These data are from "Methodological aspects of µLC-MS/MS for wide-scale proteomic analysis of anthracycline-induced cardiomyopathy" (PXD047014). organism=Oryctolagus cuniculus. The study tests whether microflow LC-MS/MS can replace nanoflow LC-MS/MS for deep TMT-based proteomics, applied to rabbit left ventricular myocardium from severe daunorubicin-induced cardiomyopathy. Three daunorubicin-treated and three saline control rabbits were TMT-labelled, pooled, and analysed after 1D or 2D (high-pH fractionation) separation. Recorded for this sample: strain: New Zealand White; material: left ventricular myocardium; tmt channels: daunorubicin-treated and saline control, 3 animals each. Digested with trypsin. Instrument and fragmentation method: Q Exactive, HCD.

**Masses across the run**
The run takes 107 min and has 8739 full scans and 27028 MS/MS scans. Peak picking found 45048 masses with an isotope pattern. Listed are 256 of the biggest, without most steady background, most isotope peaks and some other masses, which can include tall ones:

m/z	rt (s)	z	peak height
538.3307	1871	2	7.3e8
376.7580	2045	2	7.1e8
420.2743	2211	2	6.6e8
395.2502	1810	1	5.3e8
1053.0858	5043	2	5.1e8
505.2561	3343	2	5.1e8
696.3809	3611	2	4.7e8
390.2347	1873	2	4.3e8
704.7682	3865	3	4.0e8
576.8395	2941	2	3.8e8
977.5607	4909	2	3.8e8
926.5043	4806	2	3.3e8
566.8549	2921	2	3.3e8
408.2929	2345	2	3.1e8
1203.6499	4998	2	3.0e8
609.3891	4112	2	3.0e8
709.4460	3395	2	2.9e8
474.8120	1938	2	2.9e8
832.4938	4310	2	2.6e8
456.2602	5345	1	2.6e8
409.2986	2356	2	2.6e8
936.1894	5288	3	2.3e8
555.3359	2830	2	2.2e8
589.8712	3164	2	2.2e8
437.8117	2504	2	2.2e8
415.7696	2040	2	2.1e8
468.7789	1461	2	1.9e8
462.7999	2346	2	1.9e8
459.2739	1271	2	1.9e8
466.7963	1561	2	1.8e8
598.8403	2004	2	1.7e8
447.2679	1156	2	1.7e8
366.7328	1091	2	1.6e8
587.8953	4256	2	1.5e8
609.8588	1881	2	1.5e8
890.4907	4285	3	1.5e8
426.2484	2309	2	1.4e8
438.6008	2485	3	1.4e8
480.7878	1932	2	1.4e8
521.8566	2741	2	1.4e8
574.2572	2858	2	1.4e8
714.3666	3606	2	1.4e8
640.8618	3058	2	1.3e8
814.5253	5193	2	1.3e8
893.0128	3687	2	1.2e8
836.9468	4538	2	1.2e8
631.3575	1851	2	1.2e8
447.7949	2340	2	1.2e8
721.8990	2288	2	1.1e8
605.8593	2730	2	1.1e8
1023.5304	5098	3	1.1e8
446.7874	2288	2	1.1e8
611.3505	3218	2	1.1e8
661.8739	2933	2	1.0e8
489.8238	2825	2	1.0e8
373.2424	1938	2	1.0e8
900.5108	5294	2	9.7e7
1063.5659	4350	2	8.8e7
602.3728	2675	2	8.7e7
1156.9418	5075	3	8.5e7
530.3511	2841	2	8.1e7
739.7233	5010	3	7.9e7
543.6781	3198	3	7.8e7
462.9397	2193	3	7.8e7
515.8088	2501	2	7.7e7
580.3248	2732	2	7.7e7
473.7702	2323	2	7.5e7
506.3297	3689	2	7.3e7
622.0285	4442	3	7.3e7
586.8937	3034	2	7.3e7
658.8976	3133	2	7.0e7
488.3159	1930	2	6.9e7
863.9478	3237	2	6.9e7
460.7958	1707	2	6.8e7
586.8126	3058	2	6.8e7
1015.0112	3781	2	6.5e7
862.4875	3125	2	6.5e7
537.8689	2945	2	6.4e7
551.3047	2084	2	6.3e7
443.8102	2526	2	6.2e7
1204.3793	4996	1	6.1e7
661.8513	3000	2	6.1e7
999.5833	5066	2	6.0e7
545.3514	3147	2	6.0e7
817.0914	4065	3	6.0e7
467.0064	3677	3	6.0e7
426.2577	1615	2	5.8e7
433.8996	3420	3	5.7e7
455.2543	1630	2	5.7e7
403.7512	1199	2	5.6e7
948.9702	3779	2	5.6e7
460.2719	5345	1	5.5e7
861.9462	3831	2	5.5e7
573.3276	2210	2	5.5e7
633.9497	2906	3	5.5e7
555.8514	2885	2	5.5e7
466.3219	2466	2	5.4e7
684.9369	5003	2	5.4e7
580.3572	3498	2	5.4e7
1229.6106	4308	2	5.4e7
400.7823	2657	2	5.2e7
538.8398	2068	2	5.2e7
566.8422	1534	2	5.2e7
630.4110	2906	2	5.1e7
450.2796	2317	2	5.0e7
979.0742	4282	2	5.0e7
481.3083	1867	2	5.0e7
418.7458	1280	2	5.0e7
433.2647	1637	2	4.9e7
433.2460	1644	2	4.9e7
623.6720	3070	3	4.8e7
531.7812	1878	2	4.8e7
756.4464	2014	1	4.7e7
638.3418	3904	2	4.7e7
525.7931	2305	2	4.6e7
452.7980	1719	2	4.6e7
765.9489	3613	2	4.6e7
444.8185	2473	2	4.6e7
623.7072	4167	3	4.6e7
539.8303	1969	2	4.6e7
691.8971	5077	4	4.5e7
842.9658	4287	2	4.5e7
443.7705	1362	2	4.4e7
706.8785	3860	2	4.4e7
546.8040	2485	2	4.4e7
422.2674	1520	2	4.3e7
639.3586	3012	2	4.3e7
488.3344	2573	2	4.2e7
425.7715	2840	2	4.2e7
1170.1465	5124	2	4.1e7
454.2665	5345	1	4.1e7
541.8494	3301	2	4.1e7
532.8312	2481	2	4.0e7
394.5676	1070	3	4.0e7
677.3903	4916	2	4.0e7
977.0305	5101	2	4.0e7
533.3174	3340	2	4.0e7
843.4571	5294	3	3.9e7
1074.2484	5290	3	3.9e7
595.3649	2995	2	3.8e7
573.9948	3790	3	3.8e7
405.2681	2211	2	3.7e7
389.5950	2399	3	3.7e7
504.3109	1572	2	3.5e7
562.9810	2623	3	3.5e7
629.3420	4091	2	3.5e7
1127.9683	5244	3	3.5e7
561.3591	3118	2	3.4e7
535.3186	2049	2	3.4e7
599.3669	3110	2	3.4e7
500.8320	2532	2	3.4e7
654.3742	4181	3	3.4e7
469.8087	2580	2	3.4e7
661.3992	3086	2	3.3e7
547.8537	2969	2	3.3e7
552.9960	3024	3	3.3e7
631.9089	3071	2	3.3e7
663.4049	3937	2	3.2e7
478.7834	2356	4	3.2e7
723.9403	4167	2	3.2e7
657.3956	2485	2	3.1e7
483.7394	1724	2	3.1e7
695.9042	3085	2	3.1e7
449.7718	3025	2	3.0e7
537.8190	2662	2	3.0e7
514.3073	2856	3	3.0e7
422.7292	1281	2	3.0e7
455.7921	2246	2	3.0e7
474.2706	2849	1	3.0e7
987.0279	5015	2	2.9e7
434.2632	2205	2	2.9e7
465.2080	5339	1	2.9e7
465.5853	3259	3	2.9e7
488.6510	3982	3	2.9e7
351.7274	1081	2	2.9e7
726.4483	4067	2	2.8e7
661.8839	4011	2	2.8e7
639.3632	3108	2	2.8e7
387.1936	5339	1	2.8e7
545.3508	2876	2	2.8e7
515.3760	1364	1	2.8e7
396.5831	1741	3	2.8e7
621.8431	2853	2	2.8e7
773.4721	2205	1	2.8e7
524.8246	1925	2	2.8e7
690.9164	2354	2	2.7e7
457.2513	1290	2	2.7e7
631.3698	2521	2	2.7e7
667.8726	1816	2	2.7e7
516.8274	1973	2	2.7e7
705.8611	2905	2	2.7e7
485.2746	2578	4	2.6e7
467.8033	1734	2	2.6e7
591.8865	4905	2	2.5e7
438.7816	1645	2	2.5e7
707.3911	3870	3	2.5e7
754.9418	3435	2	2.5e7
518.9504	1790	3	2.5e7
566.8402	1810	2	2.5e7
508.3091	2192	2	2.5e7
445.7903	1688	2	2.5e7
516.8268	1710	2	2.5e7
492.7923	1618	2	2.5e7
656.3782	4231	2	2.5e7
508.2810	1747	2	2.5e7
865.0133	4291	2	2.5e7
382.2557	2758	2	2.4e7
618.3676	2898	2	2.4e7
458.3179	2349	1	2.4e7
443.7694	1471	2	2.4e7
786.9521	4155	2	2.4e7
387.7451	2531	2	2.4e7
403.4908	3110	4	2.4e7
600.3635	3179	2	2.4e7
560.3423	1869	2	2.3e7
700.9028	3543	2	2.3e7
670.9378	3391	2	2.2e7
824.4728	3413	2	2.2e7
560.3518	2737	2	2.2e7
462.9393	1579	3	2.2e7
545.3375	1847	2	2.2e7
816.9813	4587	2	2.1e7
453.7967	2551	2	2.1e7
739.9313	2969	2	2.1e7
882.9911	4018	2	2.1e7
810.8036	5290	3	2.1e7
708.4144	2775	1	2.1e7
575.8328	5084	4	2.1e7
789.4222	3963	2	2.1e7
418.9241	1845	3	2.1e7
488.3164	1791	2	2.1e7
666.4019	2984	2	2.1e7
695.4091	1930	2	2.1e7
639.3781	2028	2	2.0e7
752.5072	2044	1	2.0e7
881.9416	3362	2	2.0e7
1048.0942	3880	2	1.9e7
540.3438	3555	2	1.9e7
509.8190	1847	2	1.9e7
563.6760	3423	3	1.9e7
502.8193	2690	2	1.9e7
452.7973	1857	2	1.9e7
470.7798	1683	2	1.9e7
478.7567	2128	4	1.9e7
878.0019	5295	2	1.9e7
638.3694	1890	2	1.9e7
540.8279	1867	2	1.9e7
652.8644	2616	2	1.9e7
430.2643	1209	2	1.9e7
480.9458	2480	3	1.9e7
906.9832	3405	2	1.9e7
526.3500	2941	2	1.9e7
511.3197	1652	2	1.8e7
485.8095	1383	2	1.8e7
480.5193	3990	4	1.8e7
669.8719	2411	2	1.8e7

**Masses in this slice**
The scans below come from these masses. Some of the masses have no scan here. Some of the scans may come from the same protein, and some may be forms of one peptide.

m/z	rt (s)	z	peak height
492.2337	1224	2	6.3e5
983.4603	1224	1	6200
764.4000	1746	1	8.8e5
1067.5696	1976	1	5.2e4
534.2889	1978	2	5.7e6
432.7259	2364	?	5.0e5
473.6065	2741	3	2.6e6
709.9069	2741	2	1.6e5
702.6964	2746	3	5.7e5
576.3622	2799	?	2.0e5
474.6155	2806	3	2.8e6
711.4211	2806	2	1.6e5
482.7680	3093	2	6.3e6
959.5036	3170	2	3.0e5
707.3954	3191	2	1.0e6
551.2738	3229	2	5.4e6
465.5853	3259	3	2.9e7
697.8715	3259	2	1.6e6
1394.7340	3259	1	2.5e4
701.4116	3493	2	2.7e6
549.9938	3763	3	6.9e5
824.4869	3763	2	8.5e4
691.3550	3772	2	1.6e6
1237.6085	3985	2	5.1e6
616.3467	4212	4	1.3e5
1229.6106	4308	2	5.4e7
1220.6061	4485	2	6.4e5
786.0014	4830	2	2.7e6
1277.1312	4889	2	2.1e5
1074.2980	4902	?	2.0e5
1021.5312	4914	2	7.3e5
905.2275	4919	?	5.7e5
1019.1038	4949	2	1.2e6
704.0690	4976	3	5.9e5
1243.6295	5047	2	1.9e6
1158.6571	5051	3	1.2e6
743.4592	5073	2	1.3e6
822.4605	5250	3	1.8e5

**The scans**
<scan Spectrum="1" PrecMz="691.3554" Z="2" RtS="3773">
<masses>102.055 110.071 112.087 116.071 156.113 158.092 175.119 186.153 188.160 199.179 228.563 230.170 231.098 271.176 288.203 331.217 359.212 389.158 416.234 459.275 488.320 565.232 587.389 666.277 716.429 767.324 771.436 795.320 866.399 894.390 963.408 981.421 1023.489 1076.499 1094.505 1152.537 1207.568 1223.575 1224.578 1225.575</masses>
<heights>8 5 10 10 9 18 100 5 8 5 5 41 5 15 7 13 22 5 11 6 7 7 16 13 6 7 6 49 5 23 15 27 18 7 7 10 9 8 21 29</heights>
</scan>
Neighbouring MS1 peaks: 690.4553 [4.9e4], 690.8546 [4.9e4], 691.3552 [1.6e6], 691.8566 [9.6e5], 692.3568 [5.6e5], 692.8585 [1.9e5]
What it could be:
1. (tmt)-EGC(mmts)TEVSLLR (prob. 99%)
Protein: Heterogeneous nuclear ribonucleoprotein U-like protein 2 (HNRNPUL2, G1SXA5)
Assignments: 102.06 imm(E), 112.09 imm(R-NH3), 158.09 y1-NH3+, 175.12 y1+, 230.17 cleaved tag, 231.10 internal TE, 271.18 y2-NH3+, 288.20 y2+, 331.22 a1+, 359.21 b1+, 416.23 b2+, 488.32 y4+, 565.23 b3+, 587.39 y5+, 666.28 b4+, 716.43 y6+, 767.32 a5+, 795.32 b5+, 866.40 a6+, 894.39 b6+, 963.41 b7-H2O+, 981.42 b7+, 1023.49 y9+, 1076.50 b8-H2O+, 1094.51 b8+

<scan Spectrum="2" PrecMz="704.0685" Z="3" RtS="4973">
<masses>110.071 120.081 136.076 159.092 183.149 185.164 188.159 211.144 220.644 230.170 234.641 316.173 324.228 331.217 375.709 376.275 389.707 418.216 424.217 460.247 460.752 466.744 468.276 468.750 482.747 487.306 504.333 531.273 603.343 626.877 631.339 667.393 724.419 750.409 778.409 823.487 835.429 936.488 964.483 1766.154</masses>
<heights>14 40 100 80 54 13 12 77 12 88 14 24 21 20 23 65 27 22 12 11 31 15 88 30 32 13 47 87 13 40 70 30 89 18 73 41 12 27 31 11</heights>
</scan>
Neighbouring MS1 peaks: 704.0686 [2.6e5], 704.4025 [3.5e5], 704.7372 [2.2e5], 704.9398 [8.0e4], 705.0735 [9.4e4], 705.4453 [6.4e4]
What it could be:
1. (tmt)-THYFWPLLVGYQK(tmt) (prob. 99%)
Protein: Leucine-rich PPR motif-containing protein, mitochondrial (LRPPRC, G1T8M9)
Assignments: 110.07 imm(H), 120.08 imm(F), 136.08 imm(Y), 159.09 imm(W), 183.15 internal PL-CO, 211.14 internal PL, 230.17 cleaved tag, 234.64 b2++, 316.17 b3++, 324.23 internal PLL, 331.22 b1+, 376.28 y1+, 389.71 b4++, 468.28 b2+, 482.75 b5++, 487.31 y2-NH3+, 504.33 y2+, 531.27 b6++, 603.34 a3+, 631.34 b3+, 667.39 y3+, 724.42 y4+, 750.41 a4+, 778.41 b4+, 823.49 y5+, 936.49 a5+, 964.48 b5+

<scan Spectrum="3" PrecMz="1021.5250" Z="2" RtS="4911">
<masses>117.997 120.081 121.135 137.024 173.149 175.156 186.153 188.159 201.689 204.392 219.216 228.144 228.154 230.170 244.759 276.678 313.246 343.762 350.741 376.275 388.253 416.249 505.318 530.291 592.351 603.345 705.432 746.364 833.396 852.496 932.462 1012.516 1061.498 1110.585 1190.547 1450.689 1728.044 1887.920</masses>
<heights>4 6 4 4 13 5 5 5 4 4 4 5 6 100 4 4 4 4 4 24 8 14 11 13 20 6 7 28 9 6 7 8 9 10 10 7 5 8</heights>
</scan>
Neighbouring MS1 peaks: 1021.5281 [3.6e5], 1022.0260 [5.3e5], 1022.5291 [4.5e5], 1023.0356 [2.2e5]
What it could be:
1. (tmt)-WNTDSVEEFLSEK(tmt) (prob. 99%)
Protein: Selenoprotein F (SELENOF, A0A5F9C3T1)
Assignments: 120.08 imm(F), 230.17 cleaved tag, 376.28 y1+, 388.25 a1+, 416.25 b1+, 505.32 y2+, 530.29 b2+, 592.35 y3+, 603.35 a3+, 705.43 y4+, 746.36 b4+, 833.40 b5+, 852.50 y5+, 932.46 b6+, 1012.52 precursor-H2O++, 1061.50 b7+, 1110.59 y7+, 1190.55 b8+, 1450.69 b10+

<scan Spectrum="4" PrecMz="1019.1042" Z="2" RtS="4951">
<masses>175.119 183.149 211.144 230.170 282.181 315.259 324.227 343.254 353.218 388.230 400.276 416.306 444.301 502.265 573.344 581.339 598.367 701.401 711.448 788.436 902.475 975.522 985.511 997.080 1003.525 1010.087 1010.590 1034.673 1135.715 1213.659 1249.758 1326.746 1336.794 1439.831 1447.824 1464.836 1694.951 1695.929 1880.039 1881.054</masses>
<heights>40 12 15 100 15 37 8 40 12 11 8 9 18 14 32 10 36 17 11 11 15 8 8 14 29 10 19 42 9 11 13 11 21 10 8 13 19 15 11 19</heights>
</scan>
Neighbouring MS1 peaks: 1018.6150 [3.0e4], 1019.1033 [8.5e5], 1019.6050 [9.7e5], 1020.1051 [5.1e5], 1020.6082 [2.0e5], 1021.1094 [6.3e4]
What it could be:
1. (tmt)-LTEQSNTPLLLPLAAAR (prob. 99%)
Protein: Mitogen-activated protein kinase kinase kinase 20 (MAP3K20, A0A5F9DM65)
Assignments: 175.12 y1+, 183.15 internal PL-CO, 211.14 internal PL, 230.17 cleaved tag, 282.18 internal PLA, 315.26 a1+, 324.23 internal PLL, 343.25 b1+, 353.22 internal PLAA, 388.23 y4+, 416.31 a2+, 444.30 b2+, 573.34 b3+, 581.34 y6-NH3+, 598.37 y6+, 701.40 b4+, 711.45 y7+, 788.44 b5+, 902.48 b6+, 985.51 b7-H2O+, 1003.53 b7+, 1010.09 precursor-H2O++, 1010.59 precursor-NH3++, 1034.67 y10+, 1135.72 y11+, 1213.66 b9+, 1249.76 y12+, 1326.75 b10+, 1336.79 y13+, 1439.83 b11+, 1447.82 y14-NH3+, 1694.95 y16+

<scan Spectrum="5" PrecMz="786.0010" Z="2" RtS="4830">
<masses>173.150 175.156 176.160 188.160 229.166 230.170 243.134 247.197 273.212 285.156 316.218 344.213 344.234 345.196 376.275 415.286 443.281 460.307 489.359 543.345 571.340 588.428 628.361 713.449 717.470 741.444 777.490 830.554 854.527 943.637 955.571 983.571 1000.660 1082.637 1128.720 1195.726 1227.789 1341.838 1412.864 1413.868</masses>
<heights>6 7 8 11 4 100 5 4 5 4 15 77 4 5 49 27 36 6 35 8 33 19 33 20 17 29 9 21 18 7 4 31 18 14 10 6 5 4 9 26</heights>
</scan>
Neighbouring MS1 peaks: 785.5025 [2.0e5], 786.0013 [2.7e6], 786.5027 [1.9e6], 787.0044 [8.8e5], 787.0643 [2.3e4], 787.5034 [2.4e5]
What it could be:
1. (tmt)-NVQGIIEVLK(tmt) (prob. 99%)
Protein: Leucine-rich PPR motif-containing protein, mitochondrial (LRPPRC, G1T8M9)
Assignments: 230.17 cleaved tag, 243.13 internal IE, 285.16 internal VQG, 316.22 a1+, 344.21 b1+, 376.28 y1+, 415.29 a2+, 443.28 b2+, 489.36 y2+, 543.35 a3+, 571.34 b3+, 588.43 y3+, 628.36 b4+, 713.45 a5+, 717.47 y4+, 741.44 b5+, 777.49 precursor-NH3++, 830.55 y5+, 854.53 b6+, 943.64 y6+, 955.57 a7+, 983.57 b7+, 1000.66 y7+, 1082.64 b8+, 1128.72 y8+, 1195.73 b9+, 1227.79 y9+

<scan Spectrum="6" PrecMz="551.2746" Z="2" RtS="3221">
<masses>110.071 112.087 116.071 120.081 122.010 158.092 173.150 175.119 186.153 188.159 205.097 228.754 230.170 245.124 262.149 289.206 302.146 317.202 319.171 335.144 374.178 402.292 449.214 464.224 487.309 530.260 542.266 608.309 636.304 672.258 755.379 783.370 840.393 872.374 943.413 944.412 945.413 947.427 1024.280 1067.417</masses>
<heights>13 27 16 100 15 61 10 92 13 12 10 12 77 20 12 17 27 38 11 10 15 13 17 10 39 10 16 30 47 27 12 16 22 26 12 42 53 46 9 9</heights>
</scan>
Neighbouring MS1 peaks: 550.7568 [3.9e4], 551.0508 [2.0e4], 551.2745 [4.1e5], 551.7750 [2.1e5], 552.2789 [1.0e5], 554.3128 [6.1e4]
What it could be:
1. (tmt)-SIGC(mmts)FGSR (prob. 99%)
Protein: Plakophilin-2 (PKP2, A0A5F9CBV1)
Assignments: 112.09 imm(R-NH3), 120.08 imm(F), 158.09 y1-NH3+, 175.12 y1+, 205.10 internal FG, 230.17 cleaved tag, 245.12 y2-NH3+, 262.15 y2+, 289.21 a1+, 302.15 y3-NH3+, 317.20 b1+, 319.17 y3+, 402.29 a2+, 449.21 y4-NH3+, 487.31 b3+, 542.27 precursor-H2O++, 608.31 a4+, 636.30 b4+, 672.26 y6+, 755.38 a5+, 783.37 b5+, 840.39 b6+

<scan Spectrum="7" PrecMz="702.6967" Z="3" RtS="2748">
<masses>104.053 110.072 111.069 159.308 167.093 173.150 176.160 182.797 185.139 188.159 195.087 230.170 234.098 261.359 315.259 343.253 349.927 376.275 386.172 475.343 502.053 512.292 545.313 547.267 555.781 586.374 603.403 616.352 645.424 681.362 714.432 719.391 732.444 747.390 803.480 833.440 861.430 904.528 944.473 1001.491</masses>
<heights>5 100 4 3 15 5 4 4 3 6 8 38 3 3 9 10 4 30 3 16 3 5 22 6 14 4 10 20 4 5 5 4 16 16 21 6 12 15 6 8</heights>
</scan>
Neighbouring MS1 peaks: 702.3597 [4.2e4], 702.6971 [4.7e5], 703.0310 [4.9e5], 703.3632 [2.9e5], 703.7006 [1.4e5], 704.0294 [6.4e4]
What it could be:
1. (tmt)-ISDAMNM(ox)GHTAEQVK(tmt) (prob. 99%)
Protein: Ubiquinone biosynthesis protein (G1THF1)
Assignments: 104.05 imm(M), 110.07 imm(H), 167.09 internal GH-CO, 195.09 internal GH, 230.17 cleaved tag, 315.26 a1+, 343.25 b1+, 376.28 y1+, 475.34 y2+, 512.29 y7-H2O++, 545.31 b3+, 586.37 y3-NH3+, 603.40 y3+, 616.35 b4+, 681.36 precursor-CH4SO+++, 714.43 y4-H2O+, 719.39 a5+, 732.44 y4+, 747.39 b5+, 803.48 y5+, 833.44 a6+, 861.43 b6+, 904.53 y6+, 944.47 b7-CH4SO+, 1001.49 b8-CH4SO+

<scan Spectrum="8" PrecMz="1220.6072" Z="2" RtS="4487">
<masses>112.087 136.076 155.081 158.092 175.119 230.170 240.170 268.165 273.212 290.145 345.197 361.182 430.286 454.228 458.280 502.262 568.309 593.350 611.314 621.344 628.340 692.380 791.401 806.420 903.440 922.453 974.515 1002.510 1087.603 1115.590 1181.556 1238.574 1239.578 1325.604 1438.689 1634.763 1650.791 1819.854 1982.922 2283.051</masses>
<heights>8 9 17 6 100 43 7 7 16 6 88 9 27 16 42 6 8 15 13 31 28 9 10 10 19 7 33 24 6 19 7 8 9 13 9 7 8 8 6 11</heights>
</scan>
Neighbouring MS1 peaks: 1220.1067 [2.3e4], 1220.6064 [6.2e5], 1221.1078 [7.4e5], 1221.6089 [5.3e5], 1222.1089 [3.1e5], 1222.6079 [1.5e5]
What it could be:
1. (tmt)-DLYANN(-nh3)VLSGGTTMYPGIADR (prob. 75%)
Protein: Actin, aortic smooth muscle (ACTA2, P62740), if the peptide is right
Assignments: 112.09 imm(R-NH3), 136.08 imm(Y), 155.08 internal PG, 158.09 y1-NH3+, 175.12 y1+, 230.17 cleaved tag, 268.17 internal PGI, 290.15 y2+, 345.20 b1+, 361.18 y3+, 430.29 a2+, 454.23 internal PGIAD, 458.28 b2+, 593.35 a3+, 611.31 y6-NH3+, 621.34 b3+, 628.34 y6+, 692.38 b4+, 791.40 y7+, 806.42 b5+, 903.44 b6+, 922.45 y8+, 974.52 a7+, 1002.51 b7+, 1115.59 b8+, 1181.56 y11+, 1238.57 y12+, 1239.58 y12+ isotope, 1325.60 y13+, 1438.69 y14+, 1634.76 y16+, 1819.85 y18+, 1982.92 y19+

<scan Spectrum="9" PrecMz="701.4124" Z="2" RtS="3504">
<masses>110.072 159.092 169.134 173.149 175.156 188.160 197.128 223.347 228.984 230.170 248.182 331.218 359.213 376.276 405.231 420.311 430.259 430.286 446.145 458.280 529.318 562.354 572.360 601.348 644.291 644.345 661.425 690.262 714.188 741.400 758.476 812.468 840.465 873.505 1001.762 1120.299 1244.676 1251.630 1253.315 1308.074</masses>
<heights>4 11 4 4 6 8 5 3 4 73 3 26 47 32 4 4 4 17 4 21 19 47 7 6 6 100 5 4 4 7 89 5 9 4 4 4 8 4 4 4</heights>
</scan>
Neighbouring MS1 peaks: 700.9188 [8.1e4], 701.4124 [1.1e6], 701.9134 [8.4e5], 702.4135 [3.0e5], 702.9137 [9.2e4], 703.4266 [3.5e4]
What it could be:
1. (tmt)-EVADPVWK(tmt) (prob. 99%)
Protein: Methylmalonyl-CoA epimerase, mitochondrial (G1SUD1)
Assignments: 159.09 imm(W), 169.13 internal PV-CO, 197.13 internal PV, 230.17 cleaved tag, 331.22 a1+, 359.21 b1+, 376.28 y1+, 430.29 a2+, 458.28 b2+, 529.32 b3+, 562.35 y2+, 644.35 b4+, 661.43 y3+, 741.40 b5+, 758.48 y4+, 812.47 a6+, 840.47 b6+, 873.51 y5+

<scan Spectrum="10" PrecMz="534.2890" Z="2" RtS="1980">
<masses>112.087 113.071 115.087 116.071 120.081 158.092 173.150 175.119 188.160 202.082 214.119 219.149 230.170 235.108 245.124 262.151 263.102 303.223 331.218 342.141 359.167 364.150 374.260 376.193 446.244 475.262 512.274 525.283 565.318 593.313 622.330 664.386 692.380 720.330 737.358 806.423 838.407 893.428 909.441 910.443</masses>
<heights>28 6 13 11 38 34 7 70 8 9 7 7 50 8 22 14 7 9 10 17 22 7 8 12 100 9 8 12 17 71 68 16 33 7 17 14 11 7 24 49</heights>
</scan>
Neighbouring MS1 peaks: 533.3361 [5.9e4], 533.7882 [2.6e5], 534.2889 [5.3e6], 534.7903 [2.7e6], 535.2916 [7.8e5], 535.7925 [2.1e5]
What it could be:
1. (tmt)-TDFVNSR (prob. 99%)
Protein: Plakophilin-2 (PKP2, A0A5F9CBV1)
Assignments: 112.09 imm(R-NH3), 120.08 imm(F), 158.09 y1-NH3+, 175.12 y1+, 202.08 internal NS, 214.12 internal VN, 230.17 cleaved tag, 235.11 internal DF-CO, 245.12 y2-NH3+, 262.15 y2+, 263.10 internal DF, 303.22 a1+, 331.22 b1+, 359.17 y3-NH3+, 376.19 y3+, 446.24 b2+, 475.26 y4+, 525.28 precursor-H2O++, 565.32 a3+, 593.31 b3+, 622.33 y5+, 664.39 a4+, 692.38 b4+, 720.33 y6-NH3+, 737.36 y6+, 806.42 b5+

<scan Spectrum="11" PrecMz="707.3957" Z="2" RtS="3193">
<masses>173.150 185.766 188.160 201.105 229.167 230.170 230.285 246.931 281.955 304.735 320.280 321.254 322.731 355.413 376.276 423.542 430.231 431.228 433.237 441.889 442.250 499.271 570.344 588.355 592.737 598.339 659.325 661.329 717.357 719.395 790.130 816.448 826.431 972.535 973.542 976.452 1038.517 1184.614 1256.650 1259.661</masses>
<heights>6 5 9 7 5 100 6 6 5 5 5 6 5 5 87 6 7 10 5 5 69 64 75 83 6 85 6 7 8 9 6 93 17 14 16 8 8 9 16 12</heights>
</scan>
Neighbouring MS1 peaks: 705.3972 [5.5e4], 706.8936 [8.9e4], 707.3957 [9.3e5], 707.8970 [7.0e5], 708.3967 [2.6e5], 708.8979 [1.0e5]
What it could be:
1. (tmt)-PDGVPMPDK(tmt) (prob. 99%)
Protein: Phosphoglycerate kinase (LOC100348124, G1T7Z6)
Assignments: 230.17 cleaved tag, 376.28 y1+, 442.25 b2+, 499.27 b3+, 570.34 y3-H2O+, 588.36 y3+, 598.34 b4+, 719.40 y4+, 816.45 y5+, 826.43 b6+, 972.54 y7+, 973.54 y7+ isotope, 1038.52 b8+

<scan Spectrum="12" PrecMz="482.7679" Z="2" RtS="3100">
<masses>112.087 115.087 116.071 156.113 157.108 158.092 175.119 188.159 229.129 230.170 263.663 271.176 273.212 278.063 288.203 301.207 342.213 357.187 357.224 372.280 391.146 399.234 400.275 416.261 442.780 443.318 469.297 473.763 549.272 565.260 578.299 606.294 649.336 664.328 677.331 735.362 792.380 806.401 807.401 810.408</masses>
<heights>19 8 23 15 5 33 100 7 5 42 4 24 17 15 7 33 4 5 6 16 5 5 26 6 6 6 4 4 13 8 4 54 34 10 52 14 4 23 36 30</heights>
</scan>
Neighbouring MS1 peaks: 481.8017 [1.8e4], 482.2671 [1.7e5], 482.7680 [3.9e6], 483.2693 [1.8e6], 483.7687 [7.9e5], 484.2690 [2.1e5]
What it could be:
1. (tmt)-AVC(mmts)GALR (prob. 99%)
Protein: Plakophilin-2 (PKP2, A0A5F9CBV1)
Assignments: 112.09 imm(R-NH3), 157.11 y1-H2O+, 158.09 y1-NH3+, 175.12 y1+, 230.17 cleaved tag, 271.18 y2-NH3+, 273.21 a1+, 278.06 internal C(mmts)GA, 288.20 y2+, 301.21 b1+, 342.21 y3-NH3+, 372.28 a2+, 391.15 internal C(mmts)GAL, 399.23 y4-NH3+, 400.28 b2+, 416.26 y4+, 473.76 precursor-H2O++, 549.27 b3+, 565.26 y5+, 578.30 a4+, 606.29 b4+, 649.34 a5+, 664.33 y6+, 677.33 b5+

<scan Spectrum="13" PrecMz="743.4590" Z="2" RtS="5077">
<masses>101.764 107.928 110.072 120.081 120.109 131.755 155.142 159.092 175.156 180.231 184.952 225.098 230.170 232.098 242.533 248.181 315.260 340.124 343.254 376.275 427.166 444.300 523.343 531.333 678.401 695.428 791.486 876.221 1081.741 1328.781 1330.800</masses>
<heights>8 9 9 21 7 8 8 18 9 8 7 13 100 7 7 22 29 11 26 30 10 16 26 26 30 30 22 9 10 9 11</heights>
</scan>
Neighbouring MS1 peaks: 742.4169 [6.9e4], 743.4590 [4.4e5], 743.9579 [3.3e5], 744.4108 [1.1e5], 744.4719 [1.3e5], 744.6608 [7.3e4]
What it could be:
1. (tmt)-LTSFITAFK(tmt) (prob. 99%)
Protein: Cullin-2 (CUL2, G1T810)
Assignments: 120.08 imm(F), 230.17 cleaved tag, 315.26 a1+, 343.25 b1+, 376.28 y1+, 444.30 b2+, 523.34 y2+, 531.33 b3+, 678.40 b4+, 695.43 y4+, 791.49 b5+

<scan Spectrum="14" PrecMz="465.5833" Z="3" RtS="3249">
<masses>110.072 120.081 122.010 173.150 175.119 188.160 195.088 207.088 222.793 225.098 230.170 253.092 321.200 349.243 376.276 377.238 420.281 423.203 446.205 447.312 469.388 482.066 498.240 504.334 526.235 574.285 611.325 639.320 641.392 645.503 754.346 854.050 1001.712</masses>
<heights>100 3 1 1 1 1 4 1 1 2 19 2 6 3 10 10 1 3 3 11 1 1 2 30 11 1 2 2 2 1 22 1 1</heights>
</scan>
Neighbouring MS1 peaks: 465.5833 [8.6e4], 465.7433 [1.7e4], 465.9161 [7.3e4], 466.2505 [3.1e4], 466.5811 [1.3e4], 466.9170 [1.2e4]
What it could be:
1. (tmt)-FC(mmts)LDHGAK(tmt) (prob. 99%)
Protein: Phosphoglycerate kinase (LOC100348124, G1T7Z6)
Assignments: 110.07 imm(H), 120.08 imm(F), 195.09 internal HG, 225.10 internal DH-CO, 230.17 cleaved tag, 253.09 internal DH, 321.20 y4++, 349.24 a1+, 376.28 y1+, 377.24 b1+, 446.21 b5++, 447.31 y2+, 498.24 a2+, 504.33 y3+, 526.24 b2+, 611.33 a3+, 639.32 b3+, 641.39 y4+, 754.35 b4+

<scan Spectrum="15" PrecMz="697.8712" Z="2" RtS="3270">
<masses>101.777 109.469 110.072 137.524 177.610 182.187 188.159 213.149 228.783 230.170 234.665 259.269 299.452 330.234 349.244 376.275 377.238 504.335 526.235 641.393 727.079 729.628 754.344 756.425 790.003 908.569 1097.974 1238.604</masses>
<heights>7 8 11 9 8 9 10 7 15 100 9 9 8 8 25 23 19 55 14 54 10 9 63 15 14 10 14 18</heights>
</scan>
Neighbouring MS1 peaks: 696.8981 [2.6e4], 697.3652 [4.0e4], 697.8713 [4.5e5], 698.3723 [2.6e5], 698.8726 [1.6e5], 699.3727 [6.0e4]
The same neutral mass as scan 14, in a different charge state and at about the same time. Recurring here: that scan's b1+, b2+, b4+, y1+, y3+ and y4+.
What it could be:
1. (tmt)-FC(mmts)LDHGAK(tmt) (prob. 99%)
Protein: Phosphoglycerate kinase (LOC100348124, G1T7Z6)
Assignments: 110.07 imm(H), 230.17 cleaved tag, 349.24 a1+, 376.28 y1+, 377.24 b1+, 504.34 y3+, 526.24 b2+, 641.39 y4+, 754.34 b4+, 756.43 y5+

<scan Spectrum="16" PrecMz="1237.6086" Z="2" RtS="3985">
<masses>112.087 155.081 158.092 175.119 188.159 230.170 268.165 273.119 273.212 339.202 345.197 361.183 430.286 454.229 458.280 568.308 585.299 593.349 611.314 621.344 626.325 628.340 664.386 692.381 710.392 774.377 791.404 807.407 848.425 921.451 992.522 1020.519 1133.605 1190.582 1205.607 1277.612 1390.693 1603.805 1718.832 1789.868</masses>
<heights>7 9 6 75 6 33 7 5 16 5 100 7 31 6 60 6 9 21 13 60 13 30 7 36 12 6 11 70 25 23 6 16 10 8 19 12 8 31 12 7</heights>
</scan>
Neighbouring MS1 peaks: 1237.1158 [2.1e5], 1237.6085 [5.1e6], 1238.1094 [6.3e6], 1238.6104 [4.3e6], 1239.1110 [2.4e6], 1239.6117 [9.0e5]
What it could be:
1. (tmt)-DLYAN(deam)NVLSGGTTM(ox)YPGIADR (prob. 98%)
Protein: Actin, aortic smooth muscle (ACTA2, P62740)
Assignments: 112.09 imm(R-NH3), 155.08 internal PG, 158.09 y1-NH3+, 175.12 y1+, 230.17 cleaved tag, 268.17 internal PGI, 273.12 y2-NH3+, 339.20 internal PGIA, 345.20 b1+, 361.18 y3+, 430.29 a2+, 454.23 internal PGIAD, 458.28 b2+, 593.35 a3+, 611.31 y6-NH3+, 621.34 b3+, 628.34 y6+, 664.39 a4+, 692.38 b4+, 774.38 y7-NH3+, 791.40 y7+, 807.41 b5+, 921.45 b6+, 992.52 a7+, 1020.52 b7+, 1133.61 b8+, 1190.58 y12-CH4SO+, 1205.61 precursor-CH4SO++, 1277.61 y13-CH4SO+, 1390.69 y14-CH4SO+, 1603.81 y16-CH4SO+, 1718.83 y17-CH4SO+, 1789.87 y18-CH4SO+

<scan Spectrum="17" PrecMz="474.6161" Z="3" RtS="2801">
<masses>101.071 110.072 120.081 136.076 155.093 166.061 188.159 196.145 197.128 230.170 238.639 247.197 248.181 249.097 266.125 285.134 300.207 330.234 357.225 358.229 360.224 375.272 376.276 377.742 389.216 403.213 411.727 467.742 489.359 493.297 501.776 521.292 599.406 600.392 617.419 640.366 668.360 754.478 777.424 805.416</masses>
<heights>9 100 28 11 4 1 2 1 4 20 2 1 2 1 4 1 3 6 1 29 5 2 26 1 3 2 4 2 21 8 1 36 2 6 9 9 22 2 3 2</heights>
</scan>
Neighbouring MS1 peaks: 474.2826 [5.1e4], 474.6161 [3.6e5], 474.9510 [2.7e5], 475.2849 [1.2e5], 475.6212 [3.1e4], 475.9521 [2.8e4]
What it could be:
1. (tmt)-QYFHQLK(tmt) (prob. 99%)
Protein: Leucine-rich PPR motif-containing protein, mitochondrial (LRPPRC, G1T8M9)
Assignments: 101.07 imm(Q), 110.07 imm(H), 120.08 imm(F), 136.08 imm(Y), 230.17 cleaved tag, 266.13 internal HQ, 285.13 internal FH, 330.23 a1+, 358.23 b1+, 376.28 y1+, 377.74 y4++, 403.21 b4++, 489.36 y2+, 493.30 a2+, 521.29 b2+, 599.41 y3-H2O+, 600.39 y3-NH3+, 617.42 y3+, 640.37 a3+, 668.36 b3+, 754.48 y4+, 777.42 a4+, 805.42 b4+

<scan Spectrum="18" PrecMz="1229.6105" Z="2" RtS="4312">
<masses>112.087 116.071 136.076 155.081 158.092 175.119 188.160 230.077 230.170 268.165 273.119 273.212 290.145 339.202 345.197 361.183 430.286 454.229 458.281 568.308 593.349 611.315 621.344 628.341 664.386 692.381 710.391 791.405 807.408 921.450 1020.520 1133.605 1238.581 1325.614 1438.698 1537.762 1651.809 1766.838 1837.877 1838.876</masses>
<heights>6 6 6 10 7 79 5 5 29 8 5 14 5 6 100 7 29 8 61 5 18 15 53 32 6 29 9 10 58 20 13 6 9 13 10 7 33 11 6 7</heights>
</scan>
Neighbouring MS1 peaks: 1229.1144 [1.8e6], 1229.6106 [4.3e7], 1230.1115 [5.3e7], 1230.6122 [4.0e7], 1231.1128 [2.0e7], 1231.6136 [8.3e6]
Against scan 16, the neutral mass is about 16.00 Da lighter. The peaks in common include scan 16's b5+, b6+, b7+, b8+, y1+, y3+, y6+ and y7+.
What it could be:
1. (tmt)-DLYAN(deam)NVLSGGTTMYPGIADR (prob. 99%)
Protein: Actin, aortic smooth muscle (ACTA2, P62740)
Assignments: 112.09 imm(R-NH3), 136.08 imm(Y), 155.08 internal PG, 158.09 y1-NH3+, 175.12 y1+, 230.08 internal N(deam)N, 230.17 cleaved tag, 268.17 internal PGI, 273.12 y2-NH3+, 290.15 y2+, 339.20 internal PGIA, 345.20 b1+, 361.18 y3+, 430.29 a2+, 454.23 internal PGIAD, 458.28 b2+, 593.35 a3+, 611.32 y6-NH3+, 621.34 b3+, 628.34 y6+, 664.39 a4+, 692.38 b4+, 791.41 y7+, 807.41 b5+, 921.45 b6+, 1020.52 b7+, 1133.61 b8+, 1238.58 y12+, 1325.61 y13+, 1438.70 y14+, 1537.76 y15+, 1651.81 y16+, 1766.84 y17+, 1837.88 y18+, 1838.88 y18+ isotope

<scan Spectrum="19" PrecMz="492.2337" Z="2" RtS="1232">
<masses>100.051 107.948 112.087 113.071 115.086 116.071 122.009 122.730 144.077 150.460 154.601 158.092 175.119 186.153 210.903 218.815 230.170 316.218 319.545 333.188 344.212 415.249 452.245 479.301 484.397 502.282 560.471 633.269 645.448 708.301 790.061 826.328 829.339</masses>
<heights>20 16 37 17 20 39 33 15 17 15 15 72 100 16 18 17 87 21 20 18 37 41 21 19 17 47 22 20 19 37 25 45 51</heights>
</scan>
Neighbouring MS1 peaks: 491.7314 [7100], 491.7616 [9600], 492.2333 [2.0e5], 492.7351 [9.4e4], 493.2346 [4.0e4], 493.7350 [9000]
What it could be:
1. (tmt)-NASC(mmts)GTR (prob. 98%)
Protein: Uncharacterized protein (SEC61B, A0A5F9D860)
Assignments: 112.09 imm(R-NH3), 158.09 y1-NH3+, 175.12 y1+, 230.17 cleaved tag, 316.22 a1+, 333.19 y3+, 344.21 b1+, 415.25 b2+, 502.28 b3+, 633.27 b4-H2O+, 708.30 b5+

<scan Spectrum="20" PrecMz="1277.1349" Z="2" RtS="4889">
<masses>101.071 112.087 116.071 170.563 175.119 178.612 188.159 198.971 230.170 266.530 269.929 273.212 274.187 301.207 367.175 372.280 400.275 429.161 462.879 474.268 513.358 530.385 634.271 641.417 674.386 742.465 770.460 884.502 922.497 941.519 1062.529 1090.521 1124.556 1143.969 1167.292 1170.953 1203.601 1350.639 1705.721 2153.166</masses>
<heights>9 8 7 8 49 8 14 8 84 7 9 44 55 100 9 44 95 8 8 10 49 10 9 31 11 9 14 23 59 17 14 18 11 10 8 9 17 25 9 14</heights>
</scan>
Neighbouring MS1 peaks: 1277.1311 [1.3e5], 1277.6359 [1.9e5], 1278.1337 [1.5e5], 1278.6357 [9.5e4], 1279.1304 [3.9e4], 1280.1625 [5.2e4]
What it could be:
1. (tmt)-AVLQENGC(mmts)LPESDTFSLAEVR (prob. 99%)
Protein: Leucine-rich PPR motif-containing protein, mitochondrial (LRPPRC, G1T8M9)
Assignments: 101.07 imm(Q), 112.09 imm(R-NH3), 175.12 y1+, 230.17 cleaved tag, 273.21 a1+, 274.19 y2+, 301.21 b1+, 372.28 a2+, 400.28 b2+, 429.16 internal PESD, 474.27 y4+, 513.36 b3+, 641.42 b4+, 674.39 y6+, 742.47 a5+, 770.46 b5+, 884.50 b6+, 922.50 y8+, 941.52 b7+, 1062.53 a8+, 1090.52 b8+, 1124.56 y10+, 1203.60 b9+

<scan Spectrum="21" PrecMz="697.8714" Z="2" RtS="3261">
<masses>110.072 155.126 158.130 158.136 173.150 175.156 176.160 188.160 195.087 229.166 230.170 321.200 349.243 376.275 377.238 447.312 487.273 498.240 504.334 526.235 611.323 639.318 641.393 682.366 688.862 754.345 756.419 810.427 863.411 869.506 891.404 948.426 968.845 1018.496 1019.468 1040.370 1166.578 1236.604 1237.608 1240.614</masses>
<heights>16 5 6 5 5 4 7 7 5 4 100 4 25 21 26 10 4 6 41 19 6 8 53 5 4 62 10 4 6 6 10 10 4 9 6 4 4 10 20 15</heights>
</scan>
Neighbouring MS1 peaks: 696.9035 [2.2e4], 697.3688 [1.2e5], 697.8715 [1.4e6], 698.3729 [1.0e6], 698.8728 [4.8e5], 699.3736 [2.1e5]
Same neutral mass as scan 14, in a different charge state and at about the same time. Shared peaks include that scan's b2+, b3+, b4+, y1+, y2+, y3+, y4+ and y4++.
What it could be:
1. (tmt)-FC(mmts)LDHGAK(tmt) (prob. 99%)
Protein: Phosphoglycerate kinase (LOC100348124, G1T7Z6)
Assignments: 110.07 imm(H), 195.09 internal HG, 230.17 cleaved tag, 321.20 y4++, 349.24 a1+, 376.28 y1+, 377.24 b1+, 447.31 y2+, 498.24 a2+, 504.33 y3+, 526.24 b2+, 611.32 a3+, 639.32 b3+, 641.39 y4+, 688.86 precursor-H2O++, 754.35 b4+, 756.42 y5+, 863.41 a5+, 869.51 y6+, 891.40 b5+, 948.43 b6+, 1018.50 y7+, 1019.47 b7+

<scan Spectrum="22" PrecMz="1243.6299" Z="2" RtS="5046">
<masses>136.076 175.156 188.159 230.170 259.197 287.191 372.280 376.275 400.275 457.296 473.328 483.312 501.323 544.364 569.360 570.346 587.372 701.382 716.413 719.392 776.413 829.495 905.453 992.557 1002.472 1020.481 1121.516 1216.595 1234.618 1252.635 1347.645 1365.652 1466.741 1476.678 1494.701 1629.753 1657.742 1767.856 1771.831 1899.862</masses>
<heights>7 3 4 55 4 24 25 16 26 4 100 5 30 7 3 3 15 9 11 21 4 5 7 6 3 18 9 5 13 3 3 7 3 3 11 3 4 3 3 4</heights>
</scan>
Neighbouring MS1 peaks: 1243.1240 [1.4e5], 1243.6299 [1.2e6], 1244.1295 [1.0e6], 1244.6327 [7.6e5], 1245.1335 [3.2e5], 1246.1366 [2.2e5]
What it could be:
1. (tmt)-GITW(diox)GEDTLMEYLENPK(tmt) (prob. 90%)
Protein: Cytochrome c (CYCS, P00008)
Assignments: 136.08 imm(Y), 230.17 cleaved tag, 259.20 a1+, 287.19 b1+, 372.28 a2+, 376.28 y1+, 400.28 b2+, 473.33 y2+, 483.31 b3-H2O+, 501.32 b3+, 569.36 y3-H2O+, 570.35 y3-NH3+, 587.37 y3+, 701.38 b4-H2O+, 716.41 y4+, 719.39 b4+, 776.41 b5+, 829.50 y5+, 905.45 b6+, 992.56 y6+, 1002.47 b7-H2O+, 1020.48 b7+, 1216.60 b9-H2O+, 1234.62 b9+, 1252.64 y8+, 1347.65 b10-H2O+, 1365.65 b10+, 1476.68 b11-H2O+, 1494.70 b11+, 1657.74 b12+, 1767.86 y13+

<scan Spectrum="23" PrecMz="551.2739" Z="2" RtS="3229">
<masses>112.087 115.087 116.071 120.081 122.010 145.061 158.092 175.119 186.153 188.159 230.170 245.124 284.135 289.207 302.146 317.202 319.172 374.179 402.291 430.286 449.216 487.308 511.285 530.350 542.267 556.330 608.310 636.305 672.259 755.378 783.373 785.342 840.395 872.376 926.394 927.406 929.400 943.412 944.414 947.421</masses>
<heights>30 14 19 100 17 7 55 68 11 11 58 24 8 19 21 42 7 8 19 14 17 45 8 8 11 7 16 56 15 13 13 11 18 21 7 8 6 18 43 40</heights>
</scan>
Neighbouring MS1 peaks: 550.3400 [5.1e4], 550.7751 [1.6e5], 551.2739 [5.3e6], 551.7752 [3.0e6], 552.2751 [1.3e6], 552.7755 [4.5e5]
The same precursor as scan 6 and at about the same time. Shared peaks include that scan's b1+, b3+, b4+, b5+, b6+, y1+, y3+ and y6+.
What it could be:
1. (tmt)-SIGC(mmts)FGSR (prob. 99%)
Protein: Plakophilin-2 (PKP2, A0A5F9CBV1)
Assignments: 112.09 imm(R-NH3), 120.08 imm(F), 145.06 internal GS, 158.09 y1-NH3+, 175.12 y1+, 230.17 cleaved tag, 245.12 y2-NH3+, 289.21 a1+, 302.15 y3-NH3+, 317.20 b1+, 319.17 y3+, 402.29 a2+, 430.29 b2+, 449.22 y4-NH3+, 487.31 b3+, 542.27 precursor-H2O++, 608.31 a4+, 636.31 b4+, 672.26 y6+, 755.38 a5+, 783.37 b5+, 785.34 y7+, 840.40 b6+

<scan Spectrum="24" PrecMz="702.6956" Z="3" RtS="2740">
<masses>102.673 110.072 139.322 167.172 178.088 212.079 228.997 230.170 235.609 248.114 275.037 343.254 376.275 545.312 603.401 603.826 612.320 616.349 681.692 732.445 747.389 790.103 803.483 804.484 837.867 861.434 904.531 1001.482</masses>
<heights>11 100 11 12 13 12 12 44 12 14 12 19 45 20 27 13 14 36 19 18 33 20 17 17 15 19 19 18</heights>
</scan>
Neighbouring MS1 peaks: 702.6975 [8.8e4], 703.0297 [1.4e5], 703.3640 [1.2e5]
The same precursor as scan 7 and at about the same time. The peaks in common include scan 7's b4+, b5+, b6+, y1+, y3+, y4+, y5+ and y6+.
What it could be:
1. (tmt)-ISDAMNM(ox)GHTAEQVK(tmt) (prob. 99%)
Protein: Ubiquinone biosynthesis protein (G1THF1)
Assignments: 110.07 imm(H), 230.17 cleaved tag, 343.25 b1+, 376.28 y1+, 545.31 b3+, 603.40 y3+, 616.35 b4+, 732.45 y4+, 747.39 b5+, 803.48 y5+, 804.48 y5+ isotope, 861.43 b6+, 904.53 y6+

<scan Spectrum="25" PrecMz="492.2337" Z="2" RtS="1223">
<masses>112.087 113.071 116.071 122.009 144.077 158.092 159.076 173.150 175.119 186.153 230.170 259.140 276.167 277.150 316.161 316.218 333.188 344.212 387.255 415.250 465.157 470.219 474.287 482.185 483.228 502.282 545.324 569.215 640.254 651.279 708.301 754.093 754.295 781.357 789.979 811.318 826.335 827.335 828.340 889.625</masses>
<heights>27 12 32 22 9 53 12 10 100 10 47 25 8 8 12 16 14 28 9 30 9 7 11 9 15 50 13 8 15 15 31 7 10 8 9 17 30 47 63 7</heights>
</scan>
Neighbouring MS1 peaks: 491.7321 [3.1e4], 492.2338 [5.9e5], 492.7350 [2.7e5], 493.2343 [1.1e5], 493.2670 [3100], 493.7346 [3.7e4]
Same precursor as scan 19 and at about the same time. Shared peaks include that scan's b1+, b2+, b3+, b5+, y1+ and y3+.
What it could be:
1. (tmt)-NASC(mmts)GTR (prob. 99%)
Protein: Uncharacterized protein (SEC61B, A0A5F9D860)
Assignments: 112.09 imm(R-NH3), 158.09 y1-NH3+, 159.08 internal AS, 175.12 y1+, 230.17 cleaved tag, 259.14 y2-NH3+, 276.17 y2+, 316.16 y3-NH3+, 316.22 a1+, 333.19 y3+, 344.21 b1+, 387.26 a2+, 415.25 b2+, 465.16 y4-NH3+, 474.29 a3+, 482.19 y4+, 483.23 precursor-H2O++, 502.28 b3+, 569.22 y5+, 640.25 y6+, 651.28 b4+, 708.30 b5+

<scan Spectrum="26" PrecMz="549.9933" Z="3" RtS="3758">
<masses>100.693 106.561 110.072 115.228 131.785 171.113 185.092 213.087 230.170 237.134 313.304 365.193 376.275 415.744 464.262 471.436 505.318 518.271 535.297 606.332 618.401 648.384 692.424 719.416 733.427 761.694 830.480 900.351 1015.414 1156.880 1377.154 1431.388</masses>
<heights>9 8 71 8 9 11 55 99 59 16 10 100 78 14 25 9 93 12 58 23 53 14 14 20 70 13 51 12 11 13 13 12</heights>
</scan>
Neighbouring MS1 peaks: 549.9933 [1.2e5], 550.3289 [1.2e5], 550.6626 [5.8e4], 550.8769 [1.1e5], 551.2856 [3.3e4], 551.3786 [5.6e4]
What it could be:
1. LNHVAIAVPDLEK(tmt) (prob. 99%)
Protein: Methylmalonyl-CoA epimerase, mitochondrial (G1SUD1)
Assignments: 110.07 imm(H), 171.11 internal VA, 185.09 internal PD-CO, 213.09 internal PD, 230.17 cleaved tag, 237.13 internal HV, 365.19 b3+, 376.28 y1+, 415.74 y5++, 464.26 b4+, 505.32 y2+, 518.27 b5-NH3+, 535.30 b5+, 618.40 y3+, 648.38 b6+, 719.42 b7+, 733.43 y4+, 830.48 y5+

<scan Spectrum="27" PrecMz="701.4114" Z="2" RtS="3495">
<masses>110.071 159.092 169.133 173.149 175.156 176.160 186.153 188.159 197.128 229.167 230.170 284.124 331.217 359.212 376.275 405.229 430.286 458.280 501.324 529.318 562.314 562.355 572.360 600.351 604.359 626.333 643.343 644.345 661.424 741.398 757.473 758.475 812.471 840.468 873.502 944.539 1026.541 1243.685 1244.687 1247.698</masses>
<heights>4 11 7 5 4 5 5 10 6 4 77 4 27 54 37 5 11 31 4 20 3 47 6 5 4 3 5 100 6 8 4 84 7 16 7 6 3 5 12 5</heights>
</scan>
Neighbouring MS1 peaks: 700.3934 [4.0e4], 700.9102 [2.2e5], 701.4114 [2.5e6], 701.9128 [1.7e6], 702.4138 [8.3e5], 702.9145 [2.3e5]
The same precursor as scan 9 and at about the same time. Recurring here: scan 9's b4+, b5+, b6+, y1+, y2+, y3+, y4+ and y5+.
What it could be:
1. (tmt)-EVADPVWK(tmt) (prob. 99%)
Protein: Methylmalonyl-CoA epimerase, mitochondrial (G1SUD1)
Assignments: 159.09 imm(W), 169.13 internal PV-CO, 197.13 internal PV, 230.17 cleaved tag, 284.12 internal ADP, 331.22 a1+, 359.21 b1+, 376.28 y1+, 430.29 a2+, 458.28 b2+, 501.32 a3+, 529.32 b3+, 562.36 y2+, 626.33 b4-H2O+, 644.35 b4+, 661.42 y3+, 741.40 b5+, 758.48 y4+, 812.47 a6+, 840.47 b6+, 873.50 y5+, 944.54 y6+, 1026.54 b7+

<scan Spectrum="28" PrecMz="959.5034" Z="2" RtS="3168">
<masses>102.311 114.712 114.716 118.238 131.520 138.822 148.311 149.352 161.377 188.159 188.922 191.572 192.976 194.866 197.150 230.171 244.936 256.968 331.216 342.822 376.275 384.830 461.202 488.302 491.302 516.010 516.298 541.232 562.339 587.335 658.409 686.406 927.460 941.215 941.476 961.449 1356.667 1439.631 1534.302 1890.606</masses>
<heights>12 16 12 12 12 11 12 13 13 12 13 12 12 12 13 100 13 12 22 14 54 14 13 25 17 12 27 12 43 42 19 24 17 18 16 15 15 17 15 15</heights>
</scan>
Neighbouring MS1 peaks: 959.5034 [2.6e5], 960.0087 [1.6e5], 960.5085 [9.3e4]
What it could be:
1. (tmt)-TGQAVGFSYTDAN(deam)K(tmt) (prob. 99%)
Protein: Cytochrome c (CYCS, P00008)
Assignments: 230.17 cleaved tag, 331.22 b1+, 376.28 y1+, 488.30 a3+, 491.30 y2+, 516.30 b3+, 562.34 y3+, 587.34 b4+, 658.41 a5+, 686.41 b5+, 941.48 y6+, 1356.67 b11+

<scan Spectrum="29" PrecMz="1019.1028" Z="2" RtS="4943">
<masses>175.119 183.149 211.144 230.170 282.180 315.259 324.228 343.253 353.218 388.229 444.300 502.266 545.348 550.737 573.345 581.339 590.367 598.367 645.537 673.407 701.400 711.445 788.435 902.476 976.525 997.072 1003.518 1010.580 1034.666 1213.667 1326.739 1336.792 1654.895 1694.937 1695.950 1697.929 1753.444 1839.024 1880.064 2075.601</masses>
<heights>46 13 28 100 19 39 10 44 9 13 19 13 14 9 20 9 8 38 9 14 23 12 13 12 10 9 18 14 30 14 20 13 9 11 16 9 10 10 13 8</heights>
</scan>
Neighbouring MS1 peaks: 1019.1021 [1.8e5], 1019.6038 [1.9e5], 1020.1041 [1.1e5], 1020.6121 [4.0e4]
Same precursor as scan 4 and at about the same time. Shared peaks include that scan's b10+, y1+, y4+, y6+, y7+, y10+, y13+ and y16+.
What it could be:
1. (tmt)-LTEQSNTPLLLPLAAAR (prob. 99%)
Protein: Mitogen-activated protein kinase kinase kinase 20 (MAP3K20, A0A5F9DM65)
Assignments: 175.12 y1+, 183.15 internal PL-CO, 211.14 internal PL, 230.17 cleaved tag, 282.18 internal PLA, 315.26 a1+, 324.23 internal PLL, 343.25 b1+, 353.22 internal PLAA, 388.23 y4+, 444.30 b2+, 545.35 a3+, 573.35 b3+, 581.34 y6-NH3+, 598.37 y6+, 673.41 a4+, 701.40 b4+, 711.45 y7+, 788.44 b5+, 902.48 b6+, 1003.52 b7+, 1010.58 precursor-NH3++, 1034.67 y10+, 1213.67 b9+, 1326.74 b10+, 1336.79 y13+, 1694.94 y16+, 1695.95 y16+ isotope

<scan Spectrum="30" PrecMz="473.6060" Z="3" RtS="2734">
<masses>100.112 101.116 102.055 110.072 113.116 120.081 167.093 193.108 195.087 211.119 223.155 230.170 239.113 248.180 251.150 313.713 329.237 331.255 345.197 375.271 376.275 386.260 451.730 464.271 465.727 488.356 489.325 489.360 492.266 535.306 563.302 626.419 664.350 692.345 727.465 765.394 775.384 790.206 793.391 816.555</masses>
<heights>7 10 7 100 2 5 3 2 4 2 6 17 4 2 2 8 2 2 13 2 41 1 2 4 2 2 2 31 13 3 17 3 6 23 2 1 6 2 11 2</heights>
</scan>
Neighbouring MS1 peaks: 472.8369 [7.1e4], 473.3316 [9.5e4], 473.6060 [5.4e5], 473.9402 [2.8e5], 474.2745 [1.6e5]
What it could be:
1. (tmt)-DFAETHIK(tmt) (prob. 99%)
Protein: Leucine-rich PPR motif-containing protein, mitochondrial (LRPPRC, G1T8M9)
Assignments: 102.06 imm(E), 110.07 imm(H), 120.08 imm(F), 211.12 internal TH-CO, 223.16 internal HI-CO, 230.17 cleaved tag, 239.11 internal TH, 251.15 internal HI, 313.71 y3++, 345.20 b1+, 376.28 y1+, 465.73 b6++, 489.36 y2+, 492.27 b2+, 535.31 a3+, 563.30 b3+, 626.42 y3+, 664.35 a4+, 692.35 b4+, 727.47 y4+, 765.39 a5+, 775.38 b5-H2O+, 793.39 b5+

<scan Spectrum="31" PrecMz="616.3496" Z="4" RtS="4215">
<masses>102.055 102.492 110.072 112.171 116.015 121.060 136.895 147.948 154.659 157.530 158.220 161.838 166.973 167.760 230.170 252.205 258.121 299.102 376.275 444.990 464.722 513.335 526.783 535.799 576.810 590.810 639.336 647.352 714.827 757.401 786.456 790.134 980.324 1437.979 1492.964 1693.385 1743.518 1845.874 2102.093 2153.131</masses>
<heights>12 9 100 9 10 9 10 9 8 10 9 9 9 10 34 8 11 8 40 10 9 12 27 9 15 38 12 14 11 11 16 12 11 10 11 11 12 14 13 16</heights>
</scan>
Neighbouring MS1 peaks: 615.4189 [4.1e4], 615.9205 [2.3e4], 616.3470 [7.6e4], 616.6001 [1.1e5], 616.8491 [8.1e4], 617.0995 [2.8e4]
What it could be:
1. (tmt)-NLLSEHEQLVVTLEDHK(tmt) (prob. 99%)
Protein: Golgi integral membrane protein 4 (GOLIM4, G1TWY9)
Assignments: 102.06 imm(E), 110.07 imm(H), 230.17 cleaved tag, 376.28 y1+, 513.34 y2+, 526.78 b7++, 535.80 y7++, 590.81 b8++, 647.35 b9++, 757.40 y4+, 786.46 b5+

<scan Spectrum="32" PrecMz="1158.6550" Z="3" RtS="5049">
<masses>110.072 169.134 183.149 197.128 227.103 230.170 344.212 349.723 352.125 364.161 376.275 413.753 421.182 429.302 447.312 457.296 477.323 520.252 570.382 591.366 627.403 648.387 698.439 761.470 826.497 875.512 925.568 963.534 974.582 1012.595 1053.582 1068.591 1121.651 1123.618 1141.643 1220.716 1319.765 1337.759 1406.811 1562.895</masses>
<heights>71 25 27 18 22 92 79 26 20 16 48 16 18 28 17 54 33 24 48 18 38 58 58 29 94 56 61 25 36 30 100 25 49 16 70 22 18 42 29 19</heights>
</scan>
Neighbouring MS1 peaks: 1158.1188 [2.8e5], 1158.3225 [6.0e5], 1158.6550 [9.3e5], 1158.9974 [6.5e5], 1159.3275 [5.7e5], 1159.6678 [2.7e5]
What it could be:
1. (tmt)-NILGAQVSEPVPLPEHGVSVVFVNLGNTK(tmt) picked at isotope +1 (prob. 99%)
Protein: Methylmalonyl-CoA epimerase, mitochondrial (G1SUD1)
Assignments: 110.07 imm(H), 169.13 internal PV-CO, 197.13 internal PV, 227.10 internal EP, 230.17 cleaved tag, 344.21 b1+, 364.16 internal PEH, 376.28 y1+, 421.18 internal PEHG, 429.30 a2+, 457.30 b2+, 477.32 y2+, 520.25 internal PEHGV, 570.38 b3+, 591.37 y3+, 627.40 b4+, 648.39 y4+, 698.44 b5+, 761.47 y5+, 826.50 b6+, 875.51 y6+, 925.57 b7+, 963.53 y16++, 974.58 y7+, 1012.60 b8+, 1121.65 y8+, 1123.62 b9-H2O+, 1141.64 b9+, 1220.72 y9+, 1337.76 b11+, 1406.81 y11+, 1562.90 y13+

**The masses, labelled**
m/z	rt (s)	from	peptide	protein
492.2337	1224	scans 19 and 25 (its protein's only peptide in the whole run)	(tmt)-NASC(mmts)GTR	SEC61B (rests on one peptide)
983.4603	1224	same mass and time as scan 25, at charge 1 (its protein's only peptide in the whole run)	(tmt)-NASC(mmts)GTR	SEC61B (rests on one peptide)
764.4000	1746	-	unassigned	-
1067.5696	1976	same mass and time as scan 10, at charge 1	(tmt)-TDFVNSR	PKP2
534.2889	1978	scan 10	(tmt)-TDFVNSR	PKP2
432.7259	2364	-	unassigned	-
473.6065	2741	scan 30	(tmt)-DFAETHIK(tmt)	LRPPRC
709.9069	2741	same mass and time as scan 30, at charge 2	(tmt)-DFAETHIK(tmt)	LRPPRC
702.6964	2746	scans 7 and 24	(tmt)-ISDAMNM(ox)GHTAEQVK(tmt)	Ubiquinone biosynthesis protein (G1THF1)
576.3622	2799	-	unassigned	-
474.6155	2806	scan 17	(tmt)-QYFHQLK(tmt)	LRPPRC
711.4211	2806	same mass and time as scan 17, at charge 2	(tmt)-QYFHQLK(tmt)	LRPPRC
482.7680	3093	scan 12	(tmt)-AVC(mmts)GALR	PKP2
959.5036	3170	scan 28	(tmt)-TGQAVGFSYTDAN(deam)K(tmt)	CYCS
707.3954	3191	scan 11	(tmt)-PDGVPMPDK(tmt)	Phosphoglycerate kinase (G1T7Z6)
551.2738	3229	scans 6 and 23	(tmt)-SIGC(mmts)FGSR	PKP2
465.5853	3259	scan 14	(tmt)-FC(mmts)LDHGAK(tmt)	Phosphoglycerate kinase (G1T7Z6)
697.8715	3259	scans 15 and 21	(tmt)-FC(mmts)LDHGAK(tmt)	Phosphoglycerate kinase (G1T7Z6)
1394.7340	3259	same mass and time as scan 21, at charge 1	(tmt)-FC(mmts)LDHGAK(tmt)	Phosphoglycerate kinase (G1T7Z6)
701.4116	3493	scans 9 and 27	(tmt)-EVADPVWK(tmt)	Methylmalonyl-CoA epimerase, mitochondrial (G1SUD1)
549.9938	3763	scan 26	LNHVAIAVPDLEK(tmt)	Methylmalonyl-CoA epimerase, mitochondrial (G1SUD1)
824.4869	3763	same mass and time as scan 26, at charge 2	LNHVAIAVPDLEK(tmt)	Methylmalonyl-CoA epimerase, mitochondrial (G1SUD1)
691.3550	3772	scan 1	(tmt)-EGC(mmts)TEVSLLR	HNRNPUL2
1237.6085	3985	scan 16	(tmt)-DLYAN(deam)NVLSGGTTM(ox)YPGIADR	ACTA2
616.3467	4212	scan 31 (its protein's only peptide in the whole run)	(tmt)-NLLSEHEQLVVTLEDHK(tmt)	GOLIM4 (rests on one peptide)
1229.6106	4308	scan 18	(tmt)-DLYAN(deam)NVLSGGTTMYPGIADR	ACTA2
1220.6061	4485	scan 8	(tmt)-DLYANN(-nh3)VLSGGTTMYPGIADR (uncertain)	ACTA2, if the peptide is right
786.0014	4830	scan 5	(tmt)-NVQGIIEVLK(tmt)	LRPPRC
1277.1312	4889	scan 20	(tmt)-AVLQENGC(mmts)LPESDTFSLAEVR	LRPPRC
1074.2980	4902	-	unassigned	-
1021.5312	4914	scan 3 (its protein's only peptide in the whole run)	(tmt)-WNTDSVEEFLSEK(tmt)	SELENOF (rests on one peptide)
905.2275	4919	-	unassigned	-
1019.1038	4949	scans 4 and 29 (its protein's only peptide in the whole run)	(tmt)-LTEQSNTPLLLPLAAAR	MAP3K20 (rests on one peptide)
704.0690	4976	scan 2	(tmt)-THYFWPLLVGYQK(tmt)	LRPPRC
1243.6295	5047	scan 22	(tmt)-GITW(diox)GEDTLMEYLENPK(tmt)	CYCS
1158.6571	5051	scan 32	(tmt)-NILGAQVSEPVPLPEHGVSVVFVNLGNTK(tmt) picked at isotope +1	Methylmalonyl-CoA epimerase, mitochondrial (G1SUD1)
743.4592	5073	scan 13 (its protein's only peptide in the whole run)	(tmt)-LTSFITAFK(tmt)	CUL2 (rests on one peptide)
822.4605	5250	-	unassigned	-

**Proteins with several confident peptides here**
- Scans 2, 5, 17, 20 and 30: 5 peptides of Leucine-rich PPR motif-containing protein, mitochondrial (LRPPRC, G1T8M9). These scans cover residues 503-515, 518-527, 557-577, 670-676 and 1155-1162 of its 1457 residues.
- Scans 6, 10, 12 and 23: 3 peptides of Plakophilin-2 (PKP2, A0A5F9CBV1). These scans cover residues 350-356, 536-543 and 757-763 of its 773 residues.
- Scans 9, 26, 27 and 32: 3 peptides of Methylmalonyl-CoA epimerase, mitochondrial (G1SUD1). These scans cover residues 180-187, 191-203 and 210-238 of its 319 residues.
- Scans 11, 14, 15 and 21: 2 peptides of Phosphoglycerate kinase (LOC100348124, G1T7Z6). These scans cover residues 49-56 and 67-75 of its 417 residues.
- Scans 22 and 28: 2 peptides of Cytochrome c (CYCS, P00008). These scans cover residues 41-54 and 57-73 of its 105 residues.